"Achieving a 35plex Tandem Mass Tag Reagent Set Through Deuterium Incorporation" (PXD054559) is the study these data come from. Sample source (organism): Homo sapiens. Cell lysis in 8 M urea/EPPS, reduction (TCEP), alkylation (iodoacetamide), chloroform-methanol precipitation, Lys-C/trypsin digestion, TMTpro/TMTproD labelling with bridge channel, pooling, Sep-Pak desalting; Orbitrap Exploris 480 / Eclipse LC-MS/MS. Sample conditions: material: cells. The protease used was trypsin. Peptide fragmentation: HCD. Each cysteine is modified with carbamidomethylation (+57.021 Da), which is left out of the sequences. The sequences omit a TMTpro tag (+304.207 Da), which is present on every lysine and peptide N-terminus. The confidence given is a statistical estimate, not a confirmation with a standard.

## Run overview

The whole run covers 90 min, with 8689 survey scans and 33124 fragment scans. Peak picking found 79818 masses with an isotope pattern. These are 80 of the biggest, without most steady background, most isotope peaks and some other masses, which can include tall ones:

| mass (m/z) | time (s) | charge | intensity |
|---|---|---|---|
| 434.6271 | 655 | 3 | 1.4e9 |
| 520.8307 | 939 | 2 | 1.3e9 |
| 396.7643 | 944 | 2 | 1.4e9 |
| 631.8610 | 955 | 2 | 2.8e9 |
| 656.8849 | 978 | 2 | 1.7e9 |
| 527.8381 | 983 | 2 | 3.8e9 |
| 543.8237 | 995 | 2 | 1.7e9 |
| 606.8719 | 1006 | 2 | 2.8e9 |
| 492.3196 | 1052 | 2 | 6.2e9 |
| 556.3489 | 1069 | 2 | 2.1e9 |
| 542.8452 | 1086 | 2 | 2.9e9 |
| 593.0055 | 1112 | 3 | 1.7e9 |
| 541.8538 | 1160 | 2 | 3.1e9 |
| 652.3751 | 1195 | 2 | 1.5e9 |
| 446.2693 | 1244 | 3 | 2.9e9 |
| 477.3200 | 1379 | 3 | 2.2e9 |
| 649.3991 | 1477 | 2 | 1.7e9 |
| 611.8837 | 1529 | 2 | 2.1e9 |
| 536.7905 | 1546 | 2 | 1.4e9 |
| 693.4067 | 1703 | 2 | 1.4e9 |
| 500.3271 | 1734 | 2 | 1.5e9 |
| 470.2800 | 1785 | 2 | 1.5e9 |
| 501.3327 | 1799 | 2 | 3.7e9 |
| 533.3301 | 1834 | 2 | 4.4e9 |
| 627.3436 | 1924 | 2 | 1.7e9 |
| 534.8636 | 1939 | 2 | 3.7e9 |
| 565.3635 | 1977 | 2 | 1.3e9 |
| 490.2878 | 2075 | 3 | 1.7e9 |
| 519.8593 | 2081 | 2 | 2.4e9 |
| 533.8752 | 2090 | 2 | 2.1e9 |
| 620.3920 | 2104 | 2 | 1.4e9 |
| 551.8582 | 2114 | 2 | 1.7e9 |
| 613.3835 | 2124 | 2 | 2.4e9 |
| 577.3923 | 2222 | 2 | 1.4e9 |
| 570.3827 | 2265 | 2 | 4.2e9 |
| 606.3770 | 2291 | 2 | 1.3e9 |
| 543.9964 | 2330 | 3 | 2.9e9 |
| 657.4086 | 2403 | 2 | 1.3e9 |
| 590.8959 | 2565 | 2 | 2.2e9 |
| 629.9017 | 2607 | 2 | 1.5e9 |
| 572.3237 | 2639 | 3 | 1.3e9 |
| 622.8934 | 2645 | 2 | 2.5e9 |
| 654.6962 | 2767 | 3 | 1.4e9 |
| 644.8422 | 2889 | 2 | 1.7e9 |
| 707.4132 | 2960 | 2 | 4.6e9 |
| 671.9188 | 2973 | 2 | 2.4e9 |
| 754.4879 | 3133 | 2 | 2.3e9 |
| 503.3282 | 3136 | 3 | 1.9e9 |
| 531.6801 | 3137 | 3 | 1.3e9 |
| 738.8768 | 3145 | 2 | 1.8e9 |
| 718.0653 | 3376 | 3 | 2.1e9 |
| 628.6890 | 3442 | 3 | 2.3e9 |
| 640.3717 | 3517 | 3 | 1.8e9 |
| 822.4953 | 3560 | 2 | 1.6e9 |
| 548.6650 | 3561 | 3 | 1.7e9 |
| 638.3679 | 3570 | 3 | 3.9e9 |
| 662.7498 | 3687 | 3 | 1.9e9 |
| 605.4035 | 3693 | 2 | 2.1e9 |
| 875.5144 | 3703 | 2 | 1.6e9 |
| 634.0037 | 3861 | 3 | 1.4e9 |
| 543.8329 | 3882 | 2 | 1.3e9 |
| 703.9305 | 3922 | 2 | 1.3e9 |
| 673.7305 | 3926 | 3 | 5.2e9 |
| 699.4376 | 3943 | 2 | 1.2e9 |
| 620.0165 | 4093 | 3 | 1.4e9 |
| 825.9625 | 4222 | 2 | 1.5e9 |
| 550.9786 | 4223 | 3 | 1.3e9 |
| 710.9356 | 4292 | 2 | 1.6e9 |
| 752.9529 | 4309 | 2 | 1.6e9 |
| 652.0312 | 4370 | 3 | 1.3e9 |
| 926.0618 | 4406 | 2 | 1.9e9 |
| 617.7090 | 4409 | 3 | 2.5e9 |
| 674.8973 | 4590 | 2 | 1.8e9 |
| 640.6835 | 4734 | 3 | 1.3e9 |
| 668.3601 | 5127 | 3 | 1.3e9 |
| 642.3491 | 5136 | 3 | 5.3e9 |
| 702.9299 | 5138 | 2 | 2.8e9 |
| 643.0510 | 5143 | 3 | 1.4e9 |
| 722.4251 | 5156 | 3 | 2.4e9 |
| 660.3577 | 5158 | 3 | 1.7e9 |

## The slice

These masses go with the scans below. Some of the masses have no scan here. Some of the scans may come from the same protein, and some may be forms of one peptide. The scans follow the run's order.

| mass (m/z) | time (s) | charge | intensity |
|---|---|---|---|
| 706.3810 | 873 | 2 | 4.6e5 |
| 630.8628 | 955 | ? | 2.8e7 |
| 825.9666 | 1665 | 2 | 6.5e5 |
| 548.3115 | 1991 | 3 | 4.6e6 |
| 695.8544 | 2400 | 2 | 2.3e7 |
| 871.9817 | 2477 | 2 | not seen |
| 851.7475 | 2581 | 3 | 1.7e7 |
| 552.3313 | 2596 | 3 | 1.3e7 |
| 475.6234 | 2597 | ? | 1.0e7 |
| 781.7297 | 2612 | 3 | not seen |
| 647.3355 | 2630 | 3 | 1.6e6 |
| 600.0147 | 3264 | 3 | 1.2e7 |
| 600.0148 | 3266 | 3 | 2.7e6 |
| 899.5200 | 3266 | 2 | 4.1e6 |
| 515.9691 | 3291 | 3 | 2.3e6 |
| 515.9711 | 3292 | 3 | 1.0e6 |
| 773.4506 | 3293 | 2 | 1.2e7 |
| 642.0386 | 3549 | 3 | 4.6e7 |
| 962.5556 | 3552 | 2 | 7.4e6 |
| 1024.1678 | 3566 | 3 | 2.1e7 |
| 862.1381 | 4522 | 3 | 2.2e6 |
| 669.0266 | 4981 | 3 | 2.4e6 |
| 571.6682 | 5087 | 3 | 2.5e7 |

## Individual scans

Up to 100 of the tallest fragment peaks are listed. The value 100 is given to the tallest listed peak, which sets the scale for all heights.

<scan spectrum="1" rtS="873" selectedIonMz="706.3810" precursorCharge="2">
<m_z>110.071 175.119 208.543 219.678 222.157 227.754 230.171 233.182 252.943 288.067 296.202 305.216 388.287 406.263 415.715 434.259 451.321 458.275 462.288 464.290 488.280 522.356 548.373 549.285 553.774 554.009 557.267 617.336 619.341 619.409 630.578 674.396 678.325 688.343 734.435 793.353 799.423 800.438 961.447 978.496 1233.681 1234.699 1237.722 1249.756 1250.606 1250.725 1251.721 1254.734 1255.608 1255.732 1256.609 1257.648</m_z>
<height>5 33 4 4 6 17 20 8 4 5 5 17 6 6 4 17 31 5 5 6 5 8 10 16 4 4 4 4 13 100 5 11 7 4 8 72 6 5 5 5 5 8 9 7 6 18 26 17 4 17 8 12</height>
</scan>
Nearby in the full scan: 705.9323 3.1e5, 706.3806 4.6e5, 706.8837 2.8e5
Peak annotations: [(451.321, "y1"), (522.356, "y2"), (619.409, "y3"), (734.435, "y4"), (978.496, "y6"), (434.259, "b1"), (549.285, "b2"), (678.325, "b3"), (793.353, "b4"), (961.447, "b6"), (406.263, "a1"), (305.216, "whole tag")]
Candidate: EDEDPAK
Certainty: confident
Could also be: none

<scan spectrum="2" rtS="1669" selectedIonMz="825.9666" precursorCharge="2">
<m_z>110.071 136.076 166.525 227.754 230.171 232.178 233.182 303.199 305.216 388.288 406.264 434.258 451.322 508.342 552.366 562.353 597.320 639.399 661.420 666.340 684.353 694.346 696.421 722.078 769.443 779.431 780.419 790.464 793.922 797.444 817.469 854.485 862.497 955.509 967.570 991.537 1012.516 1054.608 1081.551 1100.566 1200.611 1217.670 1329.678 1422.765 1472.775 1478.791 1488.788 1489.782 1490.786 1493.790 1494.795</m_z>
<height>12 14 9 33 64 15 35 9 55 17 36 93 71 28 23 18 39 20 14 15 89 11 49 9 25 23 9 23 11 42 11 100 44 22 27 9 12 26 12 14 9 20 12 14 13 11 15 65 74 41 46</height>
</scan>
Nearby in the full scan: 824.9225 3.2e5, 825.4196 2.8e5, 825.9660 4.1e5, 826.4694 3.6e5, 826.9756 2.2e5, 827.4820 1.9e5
Peak annotations: [(451.322, "y1"), (552.366, "y2"), (639.399, "y3"), (696.421, "y4"), (854.485, "y6"), (967.570, "y7"), (1054.608, "y8"), (1217.670, "y9"), (434.258, "b1"), (597.320, "b2"), (684.353, "b3"), (797.444, "b4"), (955.509, "b6"), (1012.516, "b7"), (1200.611, "b9"), (666.340, "b3-H2O"), (779.431, "b4-H2O"), (1081.551, "b8-H2O"), (406.264, "a1"), (769.443, "a4"), (136.076, "Y immonium"), (305.216, "whole tag")]
Candidate: EYSIGTGSTK
Certainty: confident
Could also be: none

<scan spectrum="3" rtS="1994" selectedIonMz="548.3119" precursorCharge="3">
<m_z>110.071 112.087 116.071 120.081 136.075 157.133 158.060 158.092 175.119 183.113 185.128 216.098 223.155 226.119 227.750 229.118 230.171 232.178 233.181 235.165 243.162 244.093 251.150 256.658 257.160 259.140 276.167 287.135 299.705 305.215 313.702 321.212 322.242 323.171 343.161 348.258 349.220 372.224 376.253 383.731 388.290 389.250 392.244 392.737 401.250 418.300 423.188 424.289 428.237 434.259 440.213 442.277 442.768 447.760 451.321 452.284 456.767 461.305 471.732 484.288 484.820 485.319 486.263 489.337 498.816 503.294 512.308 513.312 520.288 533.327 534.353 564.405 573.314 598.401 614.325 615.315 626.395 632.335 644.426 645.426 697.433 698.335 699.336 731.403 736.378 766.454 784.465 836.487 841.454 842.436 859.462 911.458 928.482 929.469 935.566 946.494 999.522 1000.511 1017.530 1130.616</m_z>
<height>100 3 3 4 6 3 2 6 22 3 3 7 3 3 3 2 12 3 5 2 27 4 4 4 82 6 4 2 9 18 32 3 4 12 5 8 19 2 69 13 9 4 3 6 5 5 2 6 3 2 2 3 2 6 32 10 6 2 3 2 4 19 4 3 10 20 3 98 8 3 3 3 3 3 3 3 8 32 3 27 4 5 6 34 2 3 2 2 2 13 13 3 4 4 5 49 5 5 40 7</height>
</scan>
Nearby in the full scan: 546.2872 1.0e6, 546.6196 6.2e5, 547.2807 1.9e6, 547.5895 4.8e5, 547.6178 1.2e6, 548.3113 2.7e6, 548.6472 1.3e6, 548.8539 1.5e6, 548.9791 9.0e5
Peak annotations: [(175.119, "y1"), (276.167, "y2"), (389.250, "y3"), (503.294, "y4"), (632.335, "y5"), (731.403, "y6"), (859.462, "y7"), (946.494, "y8"), (1017.530, "y9"), (1130.616, "y10"), (376.253, "b1"), (513.312, "b2"), (257.160, "b2²⁺"), (626.395, "b3"), (313.702, "b3²⁺"), (697.433, "b4"), (349.220, "b4²⁺"), (784.465, "b5"), (392.737, "b5²⁺"), (456.767, "b6²⁺"), (158.092, "y1-NH3"), (259.140, "y2-NH3"), (372.224, "y3-NH3"), (486.263, "y4-NH3"), (614.325, "y5-H2O"), (615.315, "y5-NH3"), (841.454, "y7-H2O"), (842.436, "y7-NH3"), (928.482, "y8-H2O"), (929.469, "y8-NH3"), (999.522, "y9-H2O"), (1000.511, "y9-NH3"), (766.454, "b5-H2O"), (383.731, "b5-H2O²⁺"), (447.760, "b6-H2O²⁺"), (348.258, "a1"), (485.319, "a2"), (598.401, "a3"), (157.133, "LA-CO internal"), (185.128, "LA internal"), (216.098, "SQ internal"), (223.155, "HL-CO internal"), (229.118, "VE internal"), (244.093, "EN internal"), (251.150, "HL internal"), (287.135, "ASQ internal"), (343.161, "VEN internal"), (110.071, "H immonium"), (112.087, "R-NH3 immonium"), (305.215, "whole tag")]
Candidate: AHLASQVENLTR
Certainty: confident
Could also be: none

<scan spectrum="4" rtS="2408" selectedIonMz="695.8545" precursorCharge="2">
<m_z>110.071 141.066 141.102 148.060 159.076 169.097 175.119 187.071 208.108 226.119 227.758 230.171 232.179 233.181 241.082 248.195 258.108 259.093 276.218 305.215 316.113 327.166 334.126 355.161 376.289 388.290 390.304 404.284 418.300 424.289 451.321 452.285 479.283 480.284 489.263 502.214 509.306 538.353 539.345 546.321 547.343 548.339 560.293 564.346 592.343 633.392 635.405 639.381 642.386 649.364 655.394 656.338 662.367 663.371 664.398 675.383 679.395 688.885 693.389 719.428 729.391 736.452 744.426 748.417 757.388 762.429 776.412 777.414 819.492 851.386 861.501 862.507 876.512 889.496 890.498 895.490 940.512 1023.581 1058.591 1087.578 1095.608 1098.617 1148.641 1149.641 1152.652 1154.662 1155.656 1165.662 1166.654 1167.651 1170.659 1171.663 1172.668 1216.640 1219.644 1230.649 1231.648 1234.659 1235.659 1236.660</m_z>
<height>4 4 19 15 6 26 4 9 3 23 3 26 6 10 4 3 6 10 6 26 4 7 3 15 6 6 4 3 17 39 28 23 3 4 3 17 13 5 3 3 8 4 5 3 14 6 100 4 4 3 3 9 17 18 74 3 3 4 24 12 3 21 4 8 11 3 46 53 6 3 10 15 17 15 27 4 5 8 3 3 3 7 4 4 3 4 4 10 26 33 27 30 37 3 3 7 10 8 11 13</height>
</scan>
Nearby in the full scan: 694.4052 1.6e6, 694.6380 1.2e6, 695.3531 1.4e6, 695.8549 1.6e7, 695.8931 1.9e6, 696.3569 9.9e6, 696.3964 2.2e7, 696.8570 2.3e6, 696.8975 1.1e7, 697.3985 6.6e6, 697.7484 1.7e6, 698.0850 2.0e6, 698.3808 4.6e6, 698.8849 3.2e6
Peak annotations: [(148.060, "y1"), (334.126, "y3"), (502.214, "y5"), (418.300, "b1"), (547.343, "b2"), (662.367, "b3"), (776.412, "b4"), (889.496, "b5"), (259.093, "y2-H2O"), (316.113, "y3-H2O"), (390.304, "a1"), (748.417, "a4"), (861.501, "a5"), (305.215, "whole tag")]
Candidate: IEDNLPAGEE
Certainty: fairly confident
Could also be: none

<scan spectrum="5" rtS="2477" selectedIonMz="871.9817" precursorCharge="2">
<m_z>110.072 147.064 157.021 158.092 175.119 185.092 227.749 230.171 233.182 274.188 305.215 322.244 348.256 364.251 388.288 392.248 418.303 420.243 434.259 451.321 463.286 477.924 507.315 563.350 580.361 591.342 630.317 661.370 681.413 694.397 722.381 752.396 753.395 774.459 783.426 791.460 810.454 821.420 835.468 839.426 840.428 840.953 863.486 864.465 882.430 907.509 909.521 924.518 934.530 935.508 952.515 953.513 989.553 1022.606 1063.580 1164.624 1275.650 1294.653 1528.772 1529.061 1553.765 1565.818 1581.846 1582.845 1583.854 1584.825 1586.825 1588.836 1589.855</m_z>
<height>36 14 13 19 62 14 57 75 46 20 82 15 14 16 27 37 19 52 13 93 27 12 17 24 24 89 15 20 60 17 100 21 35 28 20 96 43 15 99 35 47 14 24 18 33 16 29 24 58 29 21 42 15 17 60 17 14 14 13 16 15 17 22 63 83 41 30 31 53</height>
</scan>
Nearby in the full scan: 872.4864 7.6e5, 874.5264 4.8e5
Peak annotations: [(451.321, "y1"), (580.361, "y2"), (694.397, "y3"), (791.460, "y4"), (420.243, "b1"), (752.396, "b4"), (839.426, "b5"), (952.515, "b6"), (821.420, "b5-H2O"), (392.248, "a1"), (924.518, "a6"), (863.486, "precursor-NH3²⁺"), (305.215, "whole tag")]
Candidate: DFGQSLPNEK
Certainty: confident
Could also be: none

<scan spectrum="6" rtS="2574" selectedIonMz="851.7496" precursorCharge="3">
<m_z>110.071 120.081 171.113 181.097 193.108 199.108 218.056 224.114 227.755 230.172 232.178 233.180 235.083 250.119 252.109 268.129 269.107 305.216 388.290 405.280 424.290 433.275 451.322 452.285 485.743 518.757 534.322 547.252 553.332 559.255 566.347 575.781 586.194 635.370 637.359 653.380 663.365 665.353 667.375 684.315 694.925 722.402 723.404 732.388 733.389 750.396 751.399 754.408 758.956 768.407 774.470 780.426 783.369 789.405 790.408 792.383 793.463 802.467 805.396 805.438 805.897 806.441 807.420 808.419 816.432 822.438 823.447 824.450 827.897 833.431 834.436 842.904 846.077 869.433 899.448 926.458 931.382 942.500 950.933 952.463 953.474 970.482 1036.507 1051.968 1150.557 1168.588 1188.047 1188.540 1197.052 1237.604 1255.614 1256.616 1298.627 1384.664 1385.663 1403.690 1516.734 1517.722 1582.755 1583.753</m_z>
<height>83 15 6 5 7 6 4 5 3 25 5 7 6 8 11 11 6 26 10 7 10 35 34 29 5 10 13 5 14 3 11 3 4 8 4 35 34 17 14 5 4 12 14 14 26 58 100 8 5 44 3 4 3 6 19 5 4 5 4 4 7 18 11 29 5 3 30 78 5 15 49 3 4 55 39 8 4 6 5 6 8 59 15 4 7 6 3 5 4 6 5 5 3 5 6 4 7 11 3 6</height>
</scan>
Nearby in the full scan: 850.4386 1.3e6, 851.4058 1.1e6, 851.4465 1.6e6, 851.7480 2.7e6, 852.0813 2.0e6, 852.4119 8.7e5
Peak annotations: [(451.322, "y1"), (566.347, "y2"), (653.380, "y3"), (768.407, "y4"), (899.448, "y5"), (1036.507, "y6"), (518.757, "y6²⁺"), (1150.557, "y7"), (575.781, "y7²⁺"), (1384.664, "y9"), (1582.755, "y11"), (452.285, "b1"), (553.332, "b2"), (667.375, "b3"), (754.408, "b4"), (869.433, "b5"), (970.482, "b6"), (1168.588, "b8"), (1255.614, "b9"), (1516.734, "b11"), (635.370, "y3-H2O"), (750.396, "y4-H2O"), (684.315, "y9-NH3²⁺"), (783.369, "y11-NH3²⁺"), (952.463, "b6-H2O"), (1237.604, "b9-H2O"), (1385.663, "b10-NH3"), (424.290, "a1"), (171.113, "TP-CO internal"), (181.097, "TP-H2O internal"), (199.108, "TP internal"), (224.114, "NH-CO internal"), (252.109, "NH internal"), (269.107, "HM internal"), (547.252, "PTSFN internal"), (110.071, "H immonium"), (120.081, "F immonium"), (305.216, "whole tag"), (751.399, "y4-H2O M+1"), (953.474, "b6-H2O M+1"), (1256.616, "b9 M+1"), (1583.753, "y11 M+1")]
Candidate: FTNSDTPTSFNHMDSDK with an M+1 precursor
Certainty: confident
Could also be: none

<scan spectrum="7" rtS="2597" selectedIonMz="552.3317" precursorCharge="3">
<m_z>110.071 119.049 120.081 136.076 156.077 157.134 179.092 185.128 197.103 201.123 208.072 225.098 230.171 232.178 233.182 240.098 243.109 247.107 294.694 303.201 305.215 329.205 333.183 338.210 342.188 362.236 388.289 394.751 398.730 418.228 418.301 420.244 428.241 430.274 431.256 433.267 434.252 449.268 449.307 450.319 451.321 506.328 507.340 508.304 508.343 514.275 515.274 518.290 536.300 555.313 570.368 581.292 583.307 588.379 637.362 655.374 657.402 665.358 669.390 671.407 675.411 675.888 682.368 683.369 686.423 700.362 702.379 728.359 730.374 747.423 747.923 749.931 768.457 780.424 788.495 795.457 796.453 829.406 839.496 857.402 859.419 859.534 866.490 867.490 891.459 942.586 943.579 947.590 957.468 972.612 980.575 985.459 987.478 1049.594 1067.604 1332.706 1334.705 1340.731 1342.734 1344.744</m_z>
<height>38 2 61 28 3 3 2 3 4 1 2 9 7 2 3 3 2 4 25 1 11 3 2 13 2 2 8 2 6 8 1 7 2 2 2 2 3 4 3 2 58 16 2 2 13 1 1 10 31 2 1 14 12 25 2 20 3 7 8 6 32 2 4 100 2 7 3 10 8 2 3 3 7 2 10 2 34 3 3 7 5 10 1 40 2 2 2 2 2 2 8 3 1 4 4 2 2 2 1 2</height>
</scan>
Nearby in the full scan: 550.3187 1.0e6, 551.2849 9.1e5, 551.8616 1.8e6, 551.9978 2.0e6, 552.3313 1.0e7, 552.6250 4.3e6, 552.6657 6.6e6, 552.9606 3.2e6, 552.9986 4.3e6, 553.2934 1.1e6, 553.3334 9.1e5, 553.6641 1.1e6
Peak annotations: [(451.321, "y1"), (588.379, "y2"), (294.694, "y2²⁺"), (675.411, "y3"), (338.210, "y3²⁺"), (788.495, "y4"), (394.751, "y4²⁺"), (859.534, "y5"), (430.274, "y5²⁺"), (972.612, "y6"), (362.236, "b1"), (449.268, "b2"), (536.300, "b3"), (683.369, "b4"), (796.453, "b5"), (867.490, "b6"), (980.575, "b7"), (1067.604, "b8"), (570.368, "y2-H2O"), (657.402, "y3-H2O"), (329.205, "y3-H2O²⁺"), (431.256, "b2-H2O"), (518.290, "b3-H2O"), (665.358, "b4-H2O"), (1049.594, "b8-H2O"), (508.304, "a3"), (655.374, "a4"), (768.457, "a5"), (839.496, "a6"), (157.134, "IA-CO internal"), (185.128, "IA internal"), (197.103, "SH-CO internal"), (201.123, "LS internal"), (225.098, "SH internal"), (110.071, "H immonium"), (120.081, "F immonium"), (305.215, "whole tag")]
Candidate: GSSFIALSHK
Certainty: confident
Could also be: none

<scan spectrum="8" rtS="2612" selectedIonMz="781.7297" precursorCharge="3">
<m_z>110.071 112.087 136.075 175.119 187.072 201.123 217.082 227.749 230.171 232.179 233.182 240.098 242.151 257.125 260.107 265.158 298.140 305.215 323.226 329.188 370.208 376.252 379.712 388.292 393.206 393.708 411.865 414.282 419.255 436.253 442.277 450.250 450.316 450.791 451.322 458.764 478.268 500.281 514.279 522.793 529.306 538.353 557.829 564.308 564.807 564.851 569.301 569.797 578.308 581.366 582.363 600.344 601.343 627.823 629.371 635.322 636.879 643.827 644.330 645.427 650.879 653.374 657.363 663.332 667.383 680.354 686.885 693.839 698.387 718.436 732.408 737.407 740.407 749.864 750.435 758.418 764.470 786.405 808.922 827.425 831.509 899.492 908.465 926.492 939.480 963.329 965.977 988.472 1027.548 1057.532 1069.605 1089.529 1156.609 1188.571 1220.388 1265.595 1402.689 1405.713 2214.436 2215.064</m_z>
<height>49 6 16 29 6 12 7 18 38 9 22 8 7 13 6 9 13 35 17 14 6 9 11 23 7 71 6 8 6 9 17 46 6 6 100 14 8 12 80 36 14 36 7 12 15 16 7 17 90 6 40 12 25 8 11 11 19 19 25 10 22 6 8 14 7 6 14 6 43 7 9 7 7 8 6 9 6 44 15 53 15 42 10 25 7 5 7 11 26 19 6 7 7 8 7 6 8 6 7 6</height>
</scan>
Peak annotations: [(451.322, "y1"), (538.353, "y2"), (698.387, "y3"), (827.425, "y4"), (926.492, "y5"), (1057.532, "y6"), (1188.571, "y7"), (442.277, "b1"), (529.306, "b2"), (265.158, "b2²⁺"), (600.344, "b3"), (657.363, "b4"), (329.188, "b4²⁺"), (786.405, "b5"), (393.708, "b5²⁺"), (899.492, "b6"), (450.250, "b6²⁺"), (1027.548, "b7"), (514.279, "b7²⁺"), (578.308, "b8²⁺"), (643.827, "b9²⁺"), (569.301, "b8-H2O²⁺"), (569.797, "b8-NH3²⁺"), (635.322, "b9-NH3²⁺"), (414.282, "a1"), (629.371, "a4"), (758.418, "a5"), (187.072, "GE internal"), (242.151, "LQ internal"), (257.125, "QQ internal"), (260.107, "QM internal"), (370.208, "LQQ internal"), (110.071, "H immonium"), (305.215, "whole tag"), (644.330, "b9²⁺ M+1")]
Candidate: HSAGELQQMMVECSK
Certainty: confident
Could also be: none

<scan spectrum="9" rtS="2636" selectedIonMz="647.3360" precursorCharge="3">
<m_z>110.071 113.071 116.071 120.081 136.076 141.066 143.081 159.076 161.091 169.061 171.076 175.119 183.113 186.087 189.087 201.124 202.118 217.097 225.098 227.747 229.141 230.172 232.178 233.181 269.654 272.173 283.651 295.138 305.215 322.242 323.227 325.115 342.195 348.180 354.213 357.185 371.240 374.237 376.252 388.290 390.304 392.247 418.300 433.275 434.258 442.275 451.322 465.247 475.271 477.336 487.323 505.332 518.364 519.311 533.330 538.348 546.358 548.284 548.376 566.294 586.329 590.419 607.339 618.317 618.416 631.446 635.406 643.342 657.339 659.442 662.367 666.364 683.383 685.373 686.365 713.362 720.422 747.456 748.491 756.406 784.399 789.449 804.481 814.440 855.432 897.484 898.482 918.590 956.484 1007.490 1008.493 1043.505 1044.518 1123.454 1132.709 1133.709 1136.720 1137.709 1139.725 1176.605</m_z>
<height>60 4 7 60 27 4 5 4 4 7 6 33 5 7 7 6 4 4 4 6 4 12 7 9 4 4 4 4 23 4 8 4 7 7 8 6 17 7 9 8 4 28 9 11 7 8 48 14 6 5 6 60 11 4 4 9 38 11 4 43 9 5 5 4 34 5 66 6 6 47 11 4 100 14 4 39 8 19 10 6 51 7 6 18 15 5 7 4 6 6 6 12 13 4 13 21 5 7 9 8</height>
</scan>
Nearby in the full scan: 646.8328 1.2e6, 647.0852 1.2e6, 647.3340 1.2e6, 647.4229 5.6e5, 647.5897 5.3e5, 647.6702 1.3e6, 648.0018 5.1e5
Peak annotations: [(175.119, "y1"), (371.240, "y3"), (586.329, "y5"), (683.383, "y6"), (342.195, "y6²⁺"), (855.432, "y8"), (956.484, "y9"), (1043.505, "y10"), (465.247, "b1"), (566.294, "b2"), (713.362, "b3"), (784.399, "b4"), (897.484, "b5"), (354.213, "y3-NH3"), (666.364, "y6-NH3"), (548.284, "b2-H2O"), (685.373, "a3"), (756.406, "a4"), (120.081, "F immonium"), (305.215, "whole tag")]
Candidate: CTFALSTGDPSQPVR
Certainty: confident
Could also be: none

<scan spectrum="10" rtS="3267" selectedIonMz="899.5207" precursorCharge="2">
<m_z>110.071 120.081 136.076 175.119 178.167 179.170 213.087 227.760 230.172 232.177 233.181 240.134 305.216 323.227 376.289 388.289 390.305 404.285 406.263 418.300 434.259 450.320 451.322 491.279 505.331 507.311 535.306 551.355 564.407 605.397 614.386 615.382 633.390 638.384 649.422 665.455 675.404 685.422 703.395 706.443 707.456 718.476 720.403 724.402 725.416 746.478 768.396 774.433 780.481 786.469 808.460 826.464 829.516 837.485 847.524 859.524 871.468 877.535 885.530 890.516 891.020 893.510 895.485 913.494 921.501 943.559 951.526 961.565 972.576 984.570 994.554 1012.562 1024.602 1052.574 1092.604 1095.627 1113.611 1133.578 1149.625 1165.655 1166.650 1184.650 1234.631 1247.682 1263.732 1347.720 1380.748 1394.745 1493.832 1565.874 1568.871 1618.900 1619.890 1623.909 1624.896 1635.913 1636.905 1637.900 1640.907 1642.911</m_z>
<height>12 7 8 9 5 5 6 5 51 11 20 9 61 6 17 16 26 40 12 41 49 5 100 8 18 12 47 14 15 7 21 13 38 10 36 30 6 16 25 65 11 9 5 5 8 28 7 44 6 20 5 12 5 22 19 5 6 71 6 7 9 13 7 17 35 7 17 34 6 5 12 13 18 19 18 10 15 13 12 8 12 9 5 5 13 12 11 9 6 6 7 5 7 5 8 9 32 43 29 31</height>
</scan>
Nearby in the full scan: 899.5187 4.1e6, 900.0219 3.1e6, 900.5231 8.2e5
Peak annotations: [(451.322, "y1"), (614.386, "y2"), (685.422, "y3"), (786.469, "y4"), (885.530, "y5"), (972.576, "y6"), (1247.682, "y9"), (1394.745, "y10"), (404.285, "b1"), (551.355, "b2"), (638.384, "b3"), (725.416, "b4"), (826.464, "b5"), (913.494, "b6"), (1012.562, "b7"), (1113.611, "b8"), (1184.650, "b9"), (1347.720, "b10"), (434.259, "y5-H2O²⁺"), (808.460, "b5-H2O"), (895.485, "b6-H2O"), (994.554, "b7-H2O"), (1166.650, "b9-H2O"), (376.289, "a1"), (984.570, "a7"), (890.516, "precursor-H2O²⁺"), (120.081, "F immonium"), (136.076, "Y immonium"), (305.216, "whole tag"), (891.020, "precursor-H2O²⁺ M+1")]
Candidate: VFSSTSVTAYK
Certainty: confident
Could also be: none

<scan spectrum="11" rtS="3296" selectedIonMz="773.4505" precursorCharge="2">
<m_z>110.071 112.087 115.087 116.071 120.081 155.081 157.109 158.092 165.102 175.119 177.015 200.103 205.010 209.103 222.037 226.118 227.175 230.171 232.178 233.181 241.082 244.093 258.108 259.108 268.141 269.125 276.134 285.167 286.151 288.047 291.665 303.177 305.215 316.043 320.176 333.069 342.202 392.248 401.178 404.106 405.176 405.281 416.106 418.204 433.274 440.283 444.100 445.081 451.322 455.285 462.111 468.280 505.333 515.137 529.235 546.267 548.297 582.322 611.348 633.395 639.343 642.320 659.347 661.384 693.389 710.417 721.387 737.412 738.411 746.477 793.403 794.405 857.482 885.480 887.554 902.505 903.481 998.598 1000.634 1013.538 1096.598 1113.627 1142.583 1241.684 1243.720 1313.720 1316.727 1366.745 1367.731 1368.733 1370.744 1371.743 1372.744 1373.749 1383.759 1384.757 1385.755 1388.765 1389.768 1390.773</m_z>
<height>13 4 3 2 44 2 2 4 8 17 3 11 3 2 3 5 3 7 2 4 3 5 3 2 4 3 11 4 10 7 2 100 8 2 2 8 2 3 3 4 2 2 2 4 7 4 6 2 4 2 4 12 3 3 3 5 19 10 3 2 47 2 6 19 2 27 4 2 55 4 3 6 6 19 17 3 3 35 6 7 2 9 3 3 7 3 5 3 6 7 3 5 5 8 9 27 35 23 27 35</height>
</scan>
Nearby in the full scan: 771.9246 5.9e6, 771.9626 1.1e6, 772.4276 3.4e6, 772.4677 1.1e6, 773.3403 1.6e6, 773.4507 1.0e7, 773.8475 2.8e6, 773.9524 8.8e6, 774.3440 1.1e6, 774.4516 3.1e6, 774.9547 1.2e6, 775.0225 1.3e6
Peak annotations: [(175.119, "y1"), (303.177, "y2"), (418.204, "y3"), (546.267, "y4"), (659.347, "y5"), (998.598, "y8"), (1113.627, "y9"), (433.274, "b1"), (548.297, "b2"), (661.384, "b3"), (887.554, "b5"), (1000.634, "b6"), (1243.720, "b8"), (157.109, "y1-H2O"), (158.092, "y1-NH3"), (285.167, "y2-H2O"), (286.151, "y2-NH3"), (401.178, "y3-NH3"), (529.235, "y4-NH3"), (642.320, "y5-NH3"), (1096.598, "y9-NH3"), (405.281, "a1"), (633.395, "a3"), (342.202, "DLL internal"), (455.285, "DLLL internal"), (112.087, "R-NH3 immonium"), (305.215, "whole tag")]
Candidate: QDLLLLQDQR
Certainty: confident
Could also be: none

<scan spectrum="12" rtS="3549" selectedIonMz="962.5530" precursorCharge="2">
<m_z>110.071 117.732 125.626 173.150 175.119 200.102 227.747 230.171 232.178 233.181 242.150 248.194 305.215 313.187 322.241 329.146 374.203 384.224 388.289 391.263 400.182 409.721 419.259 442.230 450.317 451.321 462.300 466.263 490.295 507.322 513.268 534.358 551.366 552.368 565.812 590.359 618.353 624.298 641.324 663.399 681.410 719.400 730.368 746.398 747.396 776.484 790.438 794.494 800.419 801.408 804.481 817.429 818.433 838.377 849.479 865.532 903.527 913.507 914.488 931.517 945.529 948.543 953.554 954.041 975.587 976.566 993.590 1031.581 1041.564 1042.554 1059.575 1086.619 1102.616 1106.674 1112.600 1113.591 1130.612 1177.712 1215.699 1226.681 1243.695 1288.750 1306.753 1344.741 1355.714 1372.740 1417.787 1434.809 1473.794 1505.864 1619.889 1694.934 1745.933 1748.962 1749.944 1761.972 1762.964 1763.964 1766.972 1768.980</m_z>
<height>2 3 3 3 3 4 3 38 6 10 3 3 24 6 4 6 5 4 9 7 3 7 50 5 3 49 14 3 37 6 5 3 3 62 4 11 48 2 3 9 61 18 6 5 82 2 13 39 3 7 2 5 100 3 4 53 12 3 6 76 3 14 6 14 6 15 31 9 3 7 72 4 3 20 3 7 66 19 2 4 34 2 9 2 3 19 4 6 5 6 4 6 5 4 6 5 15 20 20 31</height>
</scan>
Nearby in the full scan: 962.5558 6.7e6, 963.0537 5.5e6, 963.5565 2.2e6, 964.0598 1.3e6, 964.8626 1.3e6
Peak annotations: [(451.321, "y1"), (552.368, "y2"), (681.410, "y3"), (794.494, "y4"), (865.532, "y5"), (993.590, "y6"), (1106.674, "y7"), (1177.712, "y8"), (1306.753, "y9"), (1434.809, "y10"), (419.259, "b1"), (490.295, "b2"), (618.353, "b3"), (747.396, "b4"), (818.433, "b5"), (931.517, "b6"), (1059.575, "b7"), (1130.612, "b8"), (1243.695, "b9"), (1372.740, "b10"), (1473.794, "b11"), (534.358, "y2-H2O"), (663.399, "y3-H2O"), (776.484, "y4-H2O"), (975.587, "y6-H2O"), (976.566, "y6-NH3"), (1288.750, "y9-H2O"), (1417.787, "y10-NH3"), (730.368, "b4-NH3"), (800.419, "b5-H2O"), (801.408, "b5-NH3"), (913.507, "b6-H2O"), (914.488, "b6-NH3"), (1041.564, "b7-H2O"), (1042.554, "b7-NH3"), (1112.600, "b8-H2O"), (1113.591, "b8-NH3"), (1226.681, "b9-NH3"), (1355.714, "b10-NH3"), (391.263, "a1"), (462.300, "a2"), (590.359, "a3"), (719.400, "a4"), (790.438, "a5"), (903.527, "a6"), (1031.581, "a7"), (1102.616, "a8"), (1215.699, "a9"), (1344.741, "a10"), (953.554, "precursor-H2O²⁺"), (954.041, "precursor-NH3²⁺"), (200.102, "AQ internal"), (242.150, "LQ internal"), (313.187, "ALQ internal"), (329.146, "AQE internal"), (384.224, "ALQA internal"), (400.182, "AQEA internal"), (442.230, "QEAL internal"), (305.215, "whole tag")]
Candidate: NAQEALQAIETK
Certainty: confident
Could also be: none

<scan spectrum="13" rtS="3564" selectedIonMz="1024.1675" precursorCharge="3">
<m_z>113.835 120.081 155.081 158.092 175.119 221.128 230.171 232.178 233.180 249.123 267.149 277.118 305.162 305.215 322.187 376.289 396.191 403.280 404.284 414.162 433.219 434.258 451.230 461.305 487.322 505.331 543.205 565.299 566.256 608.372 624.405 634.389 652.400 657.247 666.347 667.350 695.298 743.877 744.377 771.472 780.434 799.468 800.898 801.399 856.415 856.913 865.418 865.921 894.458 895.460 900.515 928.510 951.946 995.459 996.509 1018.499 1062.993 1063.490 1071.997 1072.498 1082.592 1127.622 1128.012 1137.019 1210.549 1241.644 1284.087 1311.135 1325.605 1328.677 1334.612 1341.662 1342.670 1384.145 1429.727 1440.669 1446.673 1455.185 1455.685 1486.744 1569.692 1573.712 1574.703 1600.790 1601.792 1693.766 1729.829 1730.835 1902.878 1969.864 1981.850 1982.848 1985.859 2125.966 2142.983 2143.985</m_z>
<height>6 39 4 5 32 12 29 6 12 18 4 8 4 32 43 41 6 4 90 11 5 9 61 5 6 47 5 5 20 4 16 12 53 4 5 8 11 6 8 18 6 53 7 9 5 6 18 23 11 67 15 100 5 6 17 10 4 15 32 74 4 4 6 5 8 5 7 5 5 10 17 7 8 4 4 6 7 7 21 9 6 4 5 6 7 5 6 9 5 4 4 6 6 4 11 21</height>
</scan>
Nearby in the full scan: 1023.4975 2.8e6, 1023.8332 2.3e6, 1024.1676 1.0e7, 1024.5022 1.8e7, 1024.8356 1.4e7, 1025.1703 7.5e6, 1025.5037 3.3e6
Peak annotations: [(175.119, "y1"), (322.187, "y2"), (451.230, "y3"), (566.256, "y4"), (695.298, "y5"), (1241.644, "y7"), (1328.677, "y8"), (1429.727, "y9"), (1486.744, "y10"), (743.877, "y10²⁺"), (1600.790, "y11"), (800.898, "y11²⁺"), (1729.829, "y12"), (865.418, "y12²⁺"), (2142.983, "y17"), (1071.997, "y17²⁺"), (404.284, "b1"), (505.331, "b2"), (652.400, "b3"), (799.468, "b4"), (928.510, "b5"), (1082.592, "b7"), (1341.662, "b10"), (158.092, "y1-NH3"), (305.162, "y2-NH3"), (433.219, "y3-H2O"), (856.415, "y12-H2O²⁺"), (856.913, "y12-NH3²⁺"), (2125.966, "y17-NH3"), (1062.993, "y17-H2O²⁺"), (1063.490, "y17-NH3²⁺"), (1128.012, "y18-NH3²⁺"), (1325.605, "y21-NH3²⁺"), (487.322, "b2-H2O"), (634.389, "b3-H2O"), (376.289, "a1"), (624.405, "a3"), (771.472, "a4"), (900.515, "a5"), (1018.499, "precursor-NH3³⁺"), (155.081, "PG internal"), (221.128, "TF-CO internal"), (249.123, "TF internal"), (277.118, "FE internal"), (396.191, "TFF internal"), (414.162, "PGSGD internal"), (543.205, "PGSGDE internal"), (120.081, "F immonium"), (305.215, "whole tag"), (744.377, "y10²⁺ M+1"), (801.399, "y11²⁺ M+1"), (865.921, "y12²⁺ M+1"), (1072.498, "y17²⁺ M+1"), (1342.670, "b10 M+1"), (1601.792, "y11 M+1"), (1730.835, "y12 M+1"), (2143.985, "y17 M+1")]
Candidate: VTFFEPGSGDENGTSNKEDEFR
Certainty: confident
Could also be: none

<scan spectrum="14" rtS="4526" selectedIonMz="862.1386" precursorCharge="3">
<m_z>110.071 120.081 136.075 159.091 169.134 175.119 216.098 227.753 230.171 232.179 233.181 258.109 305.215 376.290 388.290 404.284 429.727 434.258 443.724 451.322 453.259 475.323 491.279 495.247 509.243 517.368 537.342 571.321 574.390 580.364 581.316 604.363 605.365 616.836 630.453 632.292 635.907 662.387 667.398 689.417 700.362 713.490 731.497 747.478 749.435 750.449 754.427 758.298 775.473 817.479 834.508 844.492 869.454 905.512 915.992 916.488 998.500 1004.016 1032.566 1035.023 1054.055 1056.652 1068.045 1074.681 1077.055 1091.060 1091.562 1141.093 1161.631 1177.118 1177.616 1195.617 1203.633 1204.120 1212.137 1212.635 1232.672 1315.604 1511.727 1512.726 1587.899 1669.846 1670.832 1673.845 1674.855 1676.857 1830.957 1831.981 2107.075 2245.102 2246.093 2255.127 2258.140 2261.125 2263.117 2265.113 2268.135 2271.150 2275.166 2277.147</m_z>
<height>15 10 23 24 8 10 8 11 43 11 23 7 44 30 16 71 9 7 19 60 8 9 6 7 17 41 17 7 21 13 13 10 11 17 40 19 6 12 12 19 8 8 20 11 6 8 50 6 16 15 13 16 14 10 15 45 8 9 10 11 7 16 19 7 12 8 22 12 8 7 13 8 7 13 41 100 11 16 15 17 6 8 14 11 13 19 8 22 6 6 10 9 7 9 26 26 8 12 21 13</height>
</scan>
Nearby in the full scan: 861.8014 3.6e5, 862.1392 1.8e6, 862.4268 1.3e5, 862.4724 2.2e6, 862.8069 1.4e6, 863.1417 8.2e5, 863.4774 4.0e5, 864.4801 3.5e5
Peak annotations: [(451.322, "y1"), (580.364, "y2"), (667.398, "y3"), (754.427, "y4"), (869.454, "y5"), (998.500, "y6"), (1315.604, "y9"), (1511.727, "y11"), (1091.060, "y16²⁺"), (404.284, "b1"), (517.368, "b2"), (630.453, "b3"), (731.497, "b4"), (537.342, "b6²⁺"), (915.992, "b13²⁺"), (713.490, "b4-H2O"), (1056.652, "b6-NH3"), (376.290, "a1"), (159.091, "W immonium"), (305.215, "whole tag"), (1512.726, "y11 M+1")]
Candidate: VLLTWRPVGMEEDSSEK
Certainty: confident
Could also be: none

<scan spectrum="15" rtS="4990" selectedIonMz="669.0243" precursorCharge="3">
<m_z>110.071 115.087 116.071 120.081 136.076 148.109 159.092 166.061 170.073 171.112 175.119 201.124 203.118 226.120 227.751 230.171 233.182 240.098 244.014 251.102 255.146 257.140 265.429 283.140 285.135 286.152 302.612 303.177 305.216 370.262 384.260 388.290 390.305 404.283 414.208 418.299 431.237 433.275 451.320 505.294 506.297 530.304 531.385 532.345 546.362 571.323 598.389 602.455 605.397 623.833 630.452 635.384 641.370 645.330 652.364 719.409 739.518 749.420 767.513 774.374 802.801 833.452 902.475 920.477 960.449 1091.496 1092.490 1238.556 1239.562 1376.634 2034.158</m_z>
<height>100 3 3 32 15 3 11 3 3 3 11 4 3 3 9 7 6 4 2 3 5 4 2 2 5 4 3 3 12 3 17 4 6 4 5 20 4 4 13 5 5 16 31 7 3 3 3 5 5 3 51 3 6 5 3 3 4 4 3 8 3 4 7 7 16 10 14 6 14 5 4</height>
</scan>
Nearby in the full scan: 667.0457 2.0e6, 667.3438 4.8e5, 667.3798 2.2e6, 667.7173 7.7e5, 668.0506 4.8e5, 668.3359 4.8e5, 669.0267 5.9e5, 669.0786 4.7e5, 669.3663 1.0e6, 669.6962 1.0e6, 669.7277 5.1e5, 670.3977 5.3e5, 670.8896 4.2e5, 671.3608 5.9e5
Peak annotations: [(175.119, "y1"), (303.177, "y2"), (431.237, "y3"), (530.304, "y4"), (645.330, "y5"), (774.374, "y6"), (960.449, "y7"), (1091.496, "y8"), (1238.556, "y9"), (418.299, "b1"), (531.385, "b2"), (630.452, "b3"), (767.513, "b4"), (384.260, "b4²⁺"), (286.152, "y2-NH3"), (414.208, "y3-NH3"), (257.140, "y4-NH3²⁺"), (390.305, "a1"), (602.455, "a3"), (739.518, "a4"), (285.135, "HF internal"), (110.071, "H immonium"), (120.081, "F immonium"), (159.092, "W immonium"), (305.216, "whole tag")]
Candidate: IIVHFMWEDVQQR
Certainty: confident
Could also be: none

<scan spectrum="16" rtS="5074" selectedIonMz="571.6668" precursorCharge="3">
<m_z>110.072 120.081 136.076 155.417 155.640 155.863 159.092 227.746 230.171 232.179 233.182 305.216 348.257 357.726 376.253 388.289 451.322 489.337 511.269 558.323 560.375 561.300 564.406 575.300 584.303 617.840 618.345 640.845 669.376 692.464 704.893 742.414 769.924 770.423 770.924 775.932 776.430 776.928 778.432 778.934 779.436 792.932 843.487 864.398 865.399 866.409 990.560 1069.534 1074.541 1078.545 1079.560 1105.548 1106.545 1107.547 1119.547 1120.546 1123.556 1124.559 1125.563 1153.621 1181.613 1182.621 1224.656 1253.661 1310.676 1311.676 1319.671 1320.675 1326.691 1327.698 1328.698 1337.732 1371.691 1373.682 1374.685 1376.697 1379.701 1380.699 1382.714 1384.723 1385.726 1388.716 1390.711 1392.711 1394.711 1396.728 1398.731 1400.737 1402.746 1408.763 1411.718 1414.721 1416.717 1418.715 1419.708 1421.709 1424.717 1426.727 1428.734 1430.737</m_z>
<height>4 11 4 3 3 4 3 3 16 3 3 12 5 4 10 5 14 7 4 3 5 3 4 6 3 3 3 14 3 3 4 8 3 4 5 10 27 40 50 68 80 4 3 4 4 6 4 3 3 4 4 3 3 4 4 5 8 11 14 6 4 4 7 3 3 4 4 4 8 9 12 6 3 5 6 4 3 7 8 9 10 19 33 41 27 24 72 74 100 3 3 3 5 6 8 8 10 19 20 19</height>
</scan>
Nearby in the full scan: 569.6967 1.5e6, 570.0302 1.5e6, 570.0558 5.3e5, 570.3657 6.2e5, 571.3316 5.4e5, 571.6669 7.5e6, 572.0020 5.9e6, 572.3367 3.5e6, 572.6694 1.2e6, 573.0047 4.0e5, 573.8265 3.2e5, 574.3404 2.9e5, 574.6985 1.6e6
Peak annotations: [(451.322, "y1"), (564.406, "y2"), (692.464, "y3"), (843.487, "y4"), (990.560, "y5"), (1153.621, "y6"), (1224.656, "y7"), (1337.732, "y8"), (669.376, "y8²⁺"), (376.253, "b1"), (489.337, "b2"), (560.375, "b3"), (348.257, "a1"), (120.081, "F immonium"), (136.076, "Y immonium"), (305.216, "whole tag")]
Candidate: ALAYFEQLK plus a sodium ion in place of a proton (+21.982 Da), site not determined
Certainty: tentative
Could also be: none

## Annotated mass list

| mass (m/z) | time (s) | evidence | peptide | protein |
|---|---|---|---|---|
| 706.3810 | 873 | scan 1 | EDEDPAK | SMARCC1 |
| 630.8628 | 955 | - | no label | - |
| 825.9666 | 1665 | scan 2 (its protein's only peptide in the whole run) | EYSIGTGSTK | EIF2AK2 (rests on one peptide) |
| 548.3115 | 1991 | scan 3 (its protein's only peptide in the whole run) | AHLASQVENLTR | CEP128 (rests on one peptide) |
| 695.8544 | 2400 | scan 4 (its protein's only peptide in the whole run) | IEDNLPAGEE | TRAPPC3 (rests on one peptide) |
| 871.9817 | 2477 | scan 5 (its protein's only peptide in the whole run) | DFGQSLPNEK | CASP8 (or a close relative) (rests on one peptide) |
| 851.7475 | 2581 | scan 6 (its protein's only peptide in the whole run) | FTNSDTPTSFNHMDSDK with an M+1 precursor | TOR1AIP2 (rests on one peptide) |
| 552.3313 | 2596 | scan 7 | GSSFIALSHK | HAUS5 |
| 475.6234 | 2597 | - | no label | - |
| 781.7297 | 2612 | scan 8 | HSAGELQQMMVECSK | CPT2 |
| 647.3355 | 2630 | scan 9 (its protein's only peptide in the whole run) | CTFALSTGDPSQPVR | ITPA (rests on one peptide) |
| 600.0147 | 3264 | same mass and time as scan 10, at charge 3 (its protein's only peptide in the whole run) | VFSSTSVTAYK | ZMYM6 (rests on one peptide) |
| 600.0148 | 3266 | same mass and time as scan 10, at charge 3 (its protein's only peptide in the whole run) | VFSSTSVTAYK | ZMYM6 (rests on one peptide) |
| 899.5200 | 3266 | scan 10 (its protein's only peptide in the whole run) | VFSSTSVTAYK | ZMYM6 (rests on one peptide) |
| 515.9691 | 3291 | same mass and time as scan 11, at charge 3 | QDLLLLQDQR | HAUS5 |
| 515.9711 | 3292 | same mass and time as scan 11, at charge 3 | QDLLLLQDQR | HAUS5 |
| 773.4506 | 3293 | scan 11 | QDLLLLQDQR | HAUS5 |
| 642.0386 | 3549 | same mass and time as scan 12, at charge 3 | NAQEALQAIETK | XPOT |
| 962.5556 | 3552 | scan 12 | NAQEALQAIETK | XPOT |
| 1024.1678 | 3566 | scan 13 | VTFFEPGSGDENGTSNKEDEFR | STAU1 |
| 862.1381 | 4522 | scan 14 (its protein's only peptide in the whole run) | VLLTWRPVGMEEDSSEK | ARFGEF2 (rests on one peptide) |
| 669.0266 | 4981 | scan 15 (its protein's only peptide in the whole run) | IIVHFMWEDVQQR | UQCC1 (rests on one peptide) |
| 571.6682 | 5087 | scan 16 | ALAYFEQLK and a sodium ion in place of a proton (+21.982 Da), position not fixed by the fragments (only a guess) | XPOT, if the peptide is right |

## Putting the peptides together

- Scans 7 and 11: 2 peptides of HAUS augmin-like complex subunit 5 (HAUS5, O94927). These scans cover residues 490-499 and 520-529 of its 633 residues.